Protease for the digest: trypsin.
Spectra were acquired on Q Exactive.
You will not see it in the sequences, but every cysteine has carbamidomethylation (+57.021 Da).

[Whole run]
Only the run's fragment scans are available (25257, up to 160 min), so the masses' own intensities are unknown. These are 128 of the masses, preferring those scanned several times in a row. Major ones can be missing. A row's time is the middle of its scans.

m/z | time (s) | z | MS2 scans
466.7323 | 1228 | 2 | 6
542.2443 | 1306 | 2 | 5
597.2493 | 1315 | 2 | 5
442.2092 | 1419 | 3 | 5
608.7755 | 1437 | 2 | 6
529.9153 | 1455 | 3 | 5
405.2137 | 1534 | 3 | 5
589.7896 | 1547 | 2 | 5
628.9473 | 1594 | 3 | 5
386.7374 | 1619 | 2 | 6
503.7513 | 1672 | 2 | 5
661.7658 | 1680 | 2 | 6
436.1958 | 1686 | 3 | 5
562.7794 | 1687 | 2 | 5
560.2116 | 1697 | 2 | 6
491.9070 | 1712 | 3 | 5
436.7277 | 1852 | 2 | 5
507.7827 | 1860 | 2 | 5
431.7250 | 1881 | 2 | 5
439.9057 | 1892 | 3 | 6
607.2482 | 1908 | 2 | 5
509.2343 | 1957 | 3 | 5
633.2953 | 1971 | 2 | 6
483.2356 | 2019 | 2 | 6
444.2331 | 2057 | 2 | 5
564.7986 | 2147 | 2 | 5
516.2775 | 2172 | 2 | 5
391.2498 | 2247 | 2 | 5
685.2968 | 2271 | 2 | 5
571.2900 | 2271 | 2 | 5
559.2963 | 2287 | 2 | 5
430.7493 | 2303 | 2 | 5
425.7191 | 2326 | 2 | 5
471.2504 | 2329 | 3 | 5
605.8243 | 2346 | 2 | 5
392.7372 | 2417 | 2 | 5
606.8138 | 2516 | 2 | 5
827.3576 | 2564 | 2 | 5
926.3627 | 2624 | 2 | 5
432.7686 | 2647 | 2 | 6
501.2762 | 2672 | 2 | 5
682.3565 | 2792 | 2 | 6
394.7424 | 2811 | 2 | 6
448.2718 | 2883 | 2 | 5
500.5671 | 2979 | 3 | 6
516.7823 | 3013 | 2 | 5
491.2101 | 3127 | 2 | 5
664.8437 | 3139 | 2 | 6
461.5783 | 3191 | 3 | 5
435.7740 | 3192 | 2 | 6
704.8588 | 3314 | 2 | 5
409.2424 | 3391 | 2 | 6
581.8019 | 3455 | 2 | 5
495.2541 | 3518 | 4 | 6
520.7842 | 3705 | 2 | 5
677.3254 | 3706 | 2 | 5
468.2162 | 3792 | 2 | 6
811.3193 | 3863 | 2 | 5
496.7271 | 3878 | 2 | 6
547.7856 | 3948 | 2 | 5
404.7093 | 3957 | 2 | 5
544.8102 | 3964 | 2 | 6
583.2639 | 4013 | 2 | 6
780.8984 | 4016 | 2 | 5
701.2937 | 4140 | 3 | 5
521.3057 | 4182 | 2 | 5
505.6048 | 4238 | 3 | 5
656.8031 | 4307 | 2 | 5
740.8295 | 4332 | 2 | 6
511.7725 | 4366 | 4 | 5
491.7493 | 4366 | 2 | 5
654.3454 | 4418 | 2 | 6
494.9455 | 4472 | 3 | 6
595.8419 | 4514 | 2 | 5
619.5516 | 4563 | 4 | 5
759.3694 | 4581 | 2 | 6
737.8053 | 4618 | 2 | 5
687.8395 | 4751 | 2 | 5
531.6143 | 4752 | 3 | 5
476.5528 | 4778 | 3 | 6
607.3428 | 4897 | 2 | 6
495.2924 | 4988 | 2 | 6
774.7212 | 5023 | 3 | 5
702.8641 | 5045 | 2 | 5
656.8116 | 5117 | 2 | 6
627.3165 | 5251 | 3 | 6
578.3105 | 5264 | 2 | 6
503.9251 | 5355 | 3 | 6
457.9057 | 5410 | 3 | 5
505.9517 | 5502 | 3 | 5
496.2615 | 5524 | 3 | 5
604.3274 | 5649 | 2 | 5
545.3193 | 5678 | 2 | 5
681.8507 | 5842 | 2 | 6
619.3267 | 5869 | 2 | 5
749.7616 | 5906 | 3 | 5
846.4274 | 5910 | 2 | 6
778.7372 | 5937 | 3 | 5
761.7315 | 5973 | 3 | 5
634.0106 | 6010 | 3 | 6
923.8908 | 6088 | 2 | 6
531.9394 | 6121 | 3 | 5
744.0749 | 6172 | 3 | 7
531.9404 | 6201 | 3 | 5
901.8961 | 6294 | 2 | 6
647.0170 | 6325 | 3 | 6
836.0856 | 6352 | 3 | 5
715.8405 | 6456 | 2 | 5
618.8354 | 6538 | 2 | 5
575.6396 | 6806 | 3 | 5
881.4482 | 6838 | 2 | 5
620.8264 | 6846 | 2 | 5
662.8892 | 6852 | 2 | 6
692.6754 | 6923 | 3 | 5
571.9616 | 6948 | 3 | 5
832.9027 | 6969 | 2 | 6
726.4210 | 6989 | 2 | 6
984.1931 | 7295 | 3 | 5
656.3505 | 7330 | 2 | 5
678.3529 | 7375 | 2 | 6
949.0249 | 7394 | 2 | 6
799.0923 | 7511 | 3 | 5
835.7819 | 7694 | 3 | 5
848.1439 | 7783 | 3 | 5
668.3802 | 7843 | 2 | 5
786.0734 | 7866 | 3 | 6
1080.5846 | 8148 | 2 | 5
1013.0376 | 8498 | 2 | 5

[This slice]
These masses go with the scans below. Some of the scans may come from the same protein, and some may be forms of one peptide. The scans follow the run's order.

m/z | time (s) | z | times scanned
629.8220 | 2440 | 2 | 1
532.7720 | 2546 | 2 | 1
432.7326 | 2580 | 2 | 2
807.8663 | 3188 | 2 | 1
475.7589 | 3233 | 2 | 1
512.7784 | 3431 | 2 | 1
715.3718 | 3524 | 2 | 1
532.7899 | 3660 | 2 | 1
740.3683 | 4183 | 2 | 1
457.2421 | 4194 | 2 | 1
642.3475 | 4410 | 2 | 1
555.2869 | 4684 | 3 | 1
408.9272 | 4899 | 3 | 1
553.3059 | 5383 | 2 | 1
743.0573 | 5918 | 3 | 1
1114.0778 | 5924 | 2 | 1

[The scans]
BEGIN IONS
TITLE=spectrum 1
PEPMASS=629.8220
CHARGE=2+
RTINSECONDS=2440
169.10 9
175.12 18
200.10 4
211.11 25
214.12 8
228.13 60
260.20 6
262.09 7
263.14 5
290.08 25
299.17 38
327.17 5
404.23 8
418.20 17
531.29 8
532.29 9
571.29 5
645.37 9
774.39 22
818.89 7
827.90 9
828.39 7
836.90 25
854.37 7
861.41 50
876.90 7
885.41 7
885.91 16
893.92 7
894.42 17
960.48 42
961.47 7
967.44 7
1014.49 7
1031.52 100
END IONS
Assignments: 175.12 y1, 418.20 y4, 531.29 y5, 861.41 y8, 960.48 y9, 1031.52 y10, 228.13 b2, 299.17 b3, 1014.49 y10-NH3, 571.29 y11-H2O²⁺, 211.11 b2-NH3, 200.10 QA internal
Putative IDs:
1) VQAVSNELGGER, 99%

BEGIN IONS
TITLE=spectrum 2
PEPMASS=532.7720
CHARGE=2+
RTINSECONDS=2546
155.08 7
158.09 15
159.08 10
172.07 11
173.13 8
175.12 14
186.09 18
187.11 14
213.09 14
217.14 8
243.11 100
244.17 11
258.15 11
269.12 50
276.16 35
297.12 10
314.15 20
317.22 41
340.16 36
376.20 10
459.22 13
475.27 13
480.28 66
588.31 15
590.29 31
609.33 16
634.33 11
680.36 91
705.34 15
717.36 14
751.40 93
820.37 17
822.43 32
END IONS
Assignments: 317.22 y3, 480.28 y4, 609.33 y5, 680.36 y6, 751.40 y7, 822.43 y8, 243.11 b3, 314.15 b4, 297.12 b4-NH3, 158.09 NA-CO internal, 172.07 GN internal, 186.09 NA internal
Putative IDs:
1) AGNAAAEYGLK, 99%

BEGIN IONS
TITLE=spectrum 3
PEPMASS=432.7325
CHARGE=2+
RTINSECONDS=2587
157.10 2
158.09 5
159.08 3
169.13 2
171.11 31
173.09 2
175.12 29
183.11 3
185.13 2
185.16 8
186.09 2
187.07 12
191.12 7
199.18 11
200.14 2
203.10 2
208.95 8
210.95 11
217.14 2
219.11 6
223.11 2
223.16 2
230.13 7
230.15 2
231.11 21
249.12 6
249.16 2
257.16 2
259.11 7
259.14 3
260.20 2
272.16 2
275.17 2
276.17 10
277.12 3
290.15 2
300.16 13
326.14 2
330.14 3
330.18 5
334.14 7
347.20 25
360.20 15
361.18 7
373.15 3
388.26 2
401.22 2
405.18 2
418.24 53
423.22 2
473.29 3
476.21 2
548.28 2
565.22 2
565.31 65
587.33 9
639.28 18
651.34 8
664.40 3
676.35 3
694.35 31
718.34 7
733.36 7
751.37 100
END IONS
Assignments: 175.12 y1, 276.17 y2, 347.20 y3, 418.24 y4, 565.31 y5, 694.35 y6, 751.37 y7, 171.11 b2, 300.16 b3, 158.09 y1-NH3, 259.14 y2-NH3, 330.18 y3-NH3, 401.22 y4-NH3, 548.28 y5-NH3, 676.35 y6-H2O, 733.36 y7-H2O, 272.16 a3, 159.08 GE-CO internal, 173.09 AT internal, 187.07 GE internal, 191.12 FA-CO internal, 219.11 FA internal, 249.12 EF-CO internal, 259.11 EF-H2O internal, 277.12 EF internal, 290.15 FAA internal, 334.14 GEF internal, 405.18 GEFA internal
Putative IDs:
1) LGEFAATR, 99%

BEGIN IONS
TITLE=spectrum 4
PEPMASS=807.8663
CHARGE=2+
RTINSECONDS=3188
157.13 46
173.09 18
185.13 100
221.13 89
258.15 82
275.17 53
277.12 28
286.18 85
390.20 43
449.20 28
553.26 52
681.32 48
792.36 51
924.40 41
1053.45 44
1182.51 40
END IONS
Assignments: 275.17 y2, 390.20 y3, 553.26 y4, 681.32 y6, 924.40 y8, 1053.45 y9, 1182.51 y10, 185.13 b2, 286.18 b3, 258.15 y2-NH3, 792.36 y7-NH3, 157.13 a2, 173.09 AT internal, 277.12 FE internal, 449.20 ATFE internal
Putative IDs:
1) IATFEEDQGAYDQK, 99%

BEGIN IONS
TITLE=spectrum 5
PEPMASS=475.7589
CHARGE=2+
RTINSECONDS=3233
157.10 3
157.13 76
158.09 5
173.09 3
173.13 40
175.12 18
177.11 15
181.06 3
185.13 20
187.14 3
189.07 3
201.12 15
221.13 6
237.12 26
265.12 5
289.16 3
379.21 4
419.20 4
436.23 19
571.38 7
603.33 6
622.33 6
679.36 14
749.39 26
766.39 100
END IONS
Assignments: 175.12 y1, 289.16 y3, 436.23 y4, 622.33 y6, 679.36 y7, 766.39 y8, 185.13 b2, 158.09 y1-NH3, 419.20 y4-NH3, 157.13 a2, 173.13 IS-CO internal, 201.12 IS internal
Putative IDs:
1) AISGSVFGGR, 85%
2) something else, 15%

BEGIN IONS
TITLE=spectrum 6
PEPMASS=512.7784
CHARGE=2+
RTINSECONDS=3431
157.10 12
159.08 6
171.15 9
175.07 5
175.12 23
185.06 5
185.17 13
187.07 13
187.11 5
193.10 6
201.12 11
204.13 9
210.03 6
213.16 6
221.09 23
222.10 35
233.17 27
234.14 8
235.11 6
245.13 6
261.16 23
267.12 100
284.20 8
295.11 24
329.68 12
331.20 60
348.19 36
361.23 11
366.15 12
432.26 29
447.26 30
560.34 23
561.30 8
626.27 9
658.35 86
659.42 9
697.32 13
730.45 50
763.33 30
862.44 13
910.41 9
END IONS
Assignments: 204.13 y2, 261.16 y3, 348.19 y4, 447.26 y5, 560.34 y6, 730.45 y8, 295.11 b2, 366.15 b3, 187.11 y2-NH3, 267.12 a2, 284.20 AVI internal
Putative IDs:
1) MYAVIVSGGK, 99%

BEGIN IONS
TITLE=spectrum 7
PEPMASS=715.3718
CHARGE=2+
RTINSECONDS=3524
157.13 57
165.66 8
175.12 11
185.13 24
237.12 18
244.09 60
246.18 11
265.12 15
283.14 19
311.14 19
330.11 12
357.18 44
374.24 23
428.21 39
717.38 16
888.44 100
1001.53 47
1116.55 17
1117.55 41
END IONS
Assignments: 246.18 y2, 374.24 y3, 717.38 y6, 888.44 y8, 1001.53 y9, 1116.55 y10, 185.13 b2, 428.21 b4, 157.13 a2, 244.09 QD internal, 357.18 LQD internal, 1117.55 y10 iso1
Putative IDs:
1) ALQDLGNDEVQVK at M+1, 99%

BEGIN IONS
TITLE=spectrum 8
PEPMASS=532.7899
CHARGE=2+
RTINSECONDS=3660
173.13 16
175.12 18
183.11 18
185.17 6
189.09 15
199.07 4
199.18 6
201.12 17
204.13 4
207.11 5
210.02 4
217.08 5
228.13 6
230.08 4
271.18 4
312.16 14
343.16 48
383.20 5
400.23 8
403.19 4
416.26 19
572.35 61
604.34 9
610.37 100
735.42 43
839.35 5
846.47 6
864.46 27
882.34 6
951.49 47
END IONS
Assignments: 175.12 y1, 416.26 y3, 572.35 y5, 735.42 y6, 864.46 y7, 951.49 y8, 201.12 b2, 271.18 y2-NH3, 183.11 b2-H2O, 312.16 b3-H2O, 173.13 a2, 189.09 SE-CO internal, 199.07 SE-H2O internal, 217.08 SE internal, 228.13 VQ internal
Putative IDs:
1) LSEYGVQLR, 99%

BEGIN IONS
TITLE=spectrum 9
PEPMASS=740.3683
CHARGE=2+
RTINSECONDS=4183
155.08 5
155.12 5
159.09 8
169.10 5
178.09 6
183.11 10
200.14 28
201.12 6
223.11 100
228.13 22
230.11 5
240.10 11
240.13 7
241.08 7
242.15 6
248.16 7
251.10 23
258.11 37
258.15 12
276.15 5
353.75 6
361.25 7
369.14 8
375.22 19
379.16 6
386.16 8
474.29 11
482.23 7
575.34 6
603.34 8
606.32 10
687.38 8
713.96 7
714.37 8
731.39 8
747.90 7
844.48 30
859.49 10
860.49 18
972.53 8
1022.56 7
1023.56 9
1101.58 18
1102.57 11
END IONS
Assignments: 276.15 y2, 375.22 y3, 603.34 y5, 731.39 y6, 844.48 y7, 972.53 y8, 1101.58 y9, 251.10 b2, 379.16 b3, 258.15 y2-H2O, 714.37 y6-NH3, 606.32 y10-H2O²⁺, 223.11 a2, 230.11 QE-CO internal, 240.10 QE-H2O internal, 242.15 QL internal, 258.11 QE internal, 386.16 QEQ internal
Putative IDs:
1) SYQEQLQDIVEK, 99%

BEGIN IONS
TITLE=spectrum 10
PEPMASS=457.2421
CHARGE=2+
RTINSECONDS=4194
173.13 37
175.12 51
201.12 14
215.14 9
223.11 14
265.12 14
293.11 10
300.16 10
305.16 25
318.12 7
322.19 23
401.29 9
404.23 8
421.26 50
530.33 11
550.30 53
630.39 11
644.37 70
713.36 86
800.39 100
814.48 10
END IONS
Assignments: 175.12 y1, 322.19 y2, 421.26 y3, 550.30 y4, 713.36 y5, 201.12 b2, 305.16 y2-NH3, 404.23 y3-NH3, 173.13 a2, 265.12 YE-CO internal, 293.11 YE internal
Putative IDs:
1) SLYEVFR, 95%

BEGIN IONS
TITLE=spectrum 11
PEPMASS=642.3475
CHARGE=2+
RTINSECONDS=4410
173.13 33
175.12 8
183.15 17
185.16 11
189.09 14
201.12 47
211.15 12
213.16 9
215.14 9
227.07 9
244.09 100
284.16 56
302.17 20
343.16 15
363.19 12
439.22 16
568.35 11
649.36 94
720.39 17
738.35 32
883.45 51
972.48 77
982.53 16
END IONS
Assignments: 439.22 y3, 649.36 y5, 720.39 y6, 883.45 y7, 982.53 y8, 189.09 b2, 302.17 b3, 284.16 b3-H2O, 183.15 PL-CO internal, 185.16 IV-CO internal, 211.15 PL internal, 213.16 IV internal, 215.14 TI internal
Putative IDs:
1) STIVYAPLYEK, 99%

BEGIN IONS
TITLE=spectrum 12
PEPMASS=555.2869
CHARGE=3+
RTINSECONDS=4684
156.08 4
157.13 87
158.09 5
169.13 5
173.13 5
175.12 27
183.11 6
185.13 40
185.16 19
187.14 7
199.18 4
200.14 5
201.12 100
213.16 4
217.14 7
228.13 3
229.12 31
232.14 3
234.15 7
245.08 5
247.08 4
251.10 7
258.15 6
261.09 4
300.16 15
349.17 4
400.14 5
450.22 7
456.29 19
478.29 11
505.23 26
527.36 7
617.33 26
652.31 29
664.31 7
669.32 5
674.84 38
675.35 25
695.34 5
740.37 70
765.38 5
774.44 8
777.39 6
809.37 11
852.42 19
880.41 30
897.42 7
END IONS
Assignments: 175.12 y1, 456.29 y4, 478.29 y8²⁺, 617.33 y10²⁺, 674.84 y11²⁺, 740.37 y12²⁺, 185.13 b2, 158.09 y1-NH3, 157.13 a2, 245.08 DE internal, 247.08 MD internal
Putative IDs:
1) ALMDYDETLRPALR, 90%

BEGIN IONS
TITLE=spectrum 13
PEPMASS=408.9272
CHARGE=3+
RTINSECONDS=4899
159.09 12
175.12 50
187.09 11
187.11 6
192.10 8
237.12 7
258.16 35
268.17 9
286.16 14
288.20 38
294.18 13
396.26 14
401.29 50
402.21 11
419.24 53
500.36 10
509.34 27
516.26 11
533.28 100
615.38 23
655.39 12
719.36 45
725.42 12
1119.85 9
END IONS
Assignments: 175.12 y1, 288.20 y2, 401.29 y3, 500.36 y4, 615.38 y5, 396.26 b4, 509.34 b5, 725.42 b7, 268.17 PLG internal
Putative IDs:
1) KPLGITDVILR, 99%

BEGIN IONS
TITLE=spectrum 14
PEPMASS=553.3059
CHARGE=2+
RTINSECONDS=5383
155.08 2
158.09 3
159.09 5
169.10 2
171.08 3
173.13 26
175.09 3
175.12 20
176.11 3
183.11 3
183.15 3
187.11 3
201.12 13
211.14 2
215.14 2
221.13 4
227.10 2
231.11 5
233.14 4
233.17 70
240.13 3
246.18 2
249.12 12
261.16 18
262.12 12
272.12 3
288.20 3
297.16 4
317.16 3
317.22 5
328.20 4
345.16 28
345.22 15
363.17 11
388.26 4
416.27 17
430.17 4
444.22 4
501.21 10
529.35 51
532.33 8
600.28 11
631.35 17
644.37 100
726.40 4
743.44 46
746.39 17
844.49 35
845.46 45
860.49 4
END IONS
Assignments: 175.12 y1, 288.20 y2, 345.22 y3, 529.35 y5, 644.37 y6, 743.44 y7, 844.49 y8, 262.12 b3, 363.17 b4, 158.09 y1-NH3, 328.20 y3-NH3, 345.16 b4-H2O, 444.22 b5-H2O, 173.13 TV-CO internal, 183.11 TV-H2O internal, 201.12 TV internal, 221.13 FT-CO internal, 231.11 FT-H2O internal, 249.12 FT internal
Putative IDs:
1) GGFTVDLAGIR, 99%

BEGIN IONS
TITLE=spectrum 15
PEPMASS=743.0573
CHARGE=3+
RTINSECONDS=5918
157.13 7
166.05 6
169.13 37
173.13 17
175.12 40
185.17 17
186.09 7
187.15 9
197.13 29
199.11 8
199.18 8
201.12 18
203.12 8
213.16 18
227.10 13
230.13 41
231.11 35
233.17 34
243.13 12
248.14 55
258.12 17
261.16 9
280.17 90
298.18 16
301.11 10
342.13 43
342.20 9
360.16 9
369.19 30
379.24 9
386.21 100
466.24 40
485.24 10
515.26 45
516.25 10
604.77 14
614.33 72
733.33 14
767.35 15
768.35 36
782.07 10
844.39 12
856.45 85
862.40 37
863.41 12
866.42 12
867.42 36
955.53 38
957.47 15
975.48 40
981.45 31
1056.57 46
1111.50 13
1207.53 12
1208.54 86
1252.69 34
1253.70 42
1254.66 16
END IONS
Assignments: 175.12 y1, 386.21 y3, 515.26 y4, 614.33 y5, 856.45 y7, 955.53 y8, 1056.57 y9, 1252.69 y11, 261.16 b2, 862.40 b8, 975.48 b9, 369.19 y3-NH3, 844.39 b8-H2O, 957.47 b9-H2O, 233.17 a2, 169.13 PV-CO internal, 173.13 VT-CO internal, 185.17 VI-CO internal, 197.13 PV internal, 199.11 EP-CO internal, 201.12 VT internal, 213.16 VI internal, 227.10 EP internal, 243.13 IE internal, 280.17 PVT-H2O internal, 298.18 PVT internal, 342.20 VIE internal, 1253.70 y11 iso1
Putative IDs:
1) IFTDEGQALPVTVIEVEPNR, 99%

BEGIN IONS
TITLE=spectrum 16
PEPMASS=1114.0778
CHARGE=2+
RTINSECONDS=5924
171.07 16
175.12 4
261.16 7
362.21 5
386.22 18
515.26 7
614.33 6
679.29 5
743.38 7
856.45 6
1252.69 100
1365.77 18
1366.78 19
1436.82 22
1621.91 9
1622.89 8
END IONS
The same neutral mass as scan 15, at another charge and at about the same time. The peaks in common include that scan's b2, y1, y3, y4, y5, y7 and y11.
Assignments: 175.12 y1, 386.22 y3, 515.26 y4, 614.33 y5, 743.38 y6, 856.45 y7, 1252.69 y11, 1365.77 y12, 1436.82 y13, 1621.91 y15, 261.16 b2, 362.21 b3, 1366.78 y12 iso1
Putative IDs:
1) IFTDEGQALPVTVIEVEPNR, 90%

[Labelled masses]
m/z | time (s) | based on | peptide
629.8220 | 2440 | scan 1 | VQAVSNELGGER
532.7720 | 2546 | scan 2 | AGNAAAEYGLK
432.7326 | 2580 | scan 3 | LGEFAATR
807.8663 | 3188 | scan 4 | IATFEEDQGAYDQK
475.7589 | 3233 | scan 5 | AISGSVFGGR
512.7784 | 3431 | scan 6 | MYAVIVSGGK
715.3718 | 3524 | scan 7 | ALQDLGNDEVQVK at M+1
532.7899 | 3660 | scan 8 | LSEYGVQLR
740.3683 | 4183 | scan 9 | SYQEQLQDIVEK
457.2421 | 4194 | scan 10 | SLYEVFR
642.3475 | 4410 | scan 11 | STIVYAPLYEK
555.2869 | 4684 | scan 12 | ALMDYDETLRPALR
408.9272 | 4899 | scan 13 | KPLGITDVILR
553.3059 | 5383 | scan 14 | GGFTVDLAGIR
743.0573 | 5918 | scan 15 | IFTDEGQALPVTVIEVEPNR
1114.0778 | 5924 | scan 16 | IFTDEGQALPVTVIEVEPNR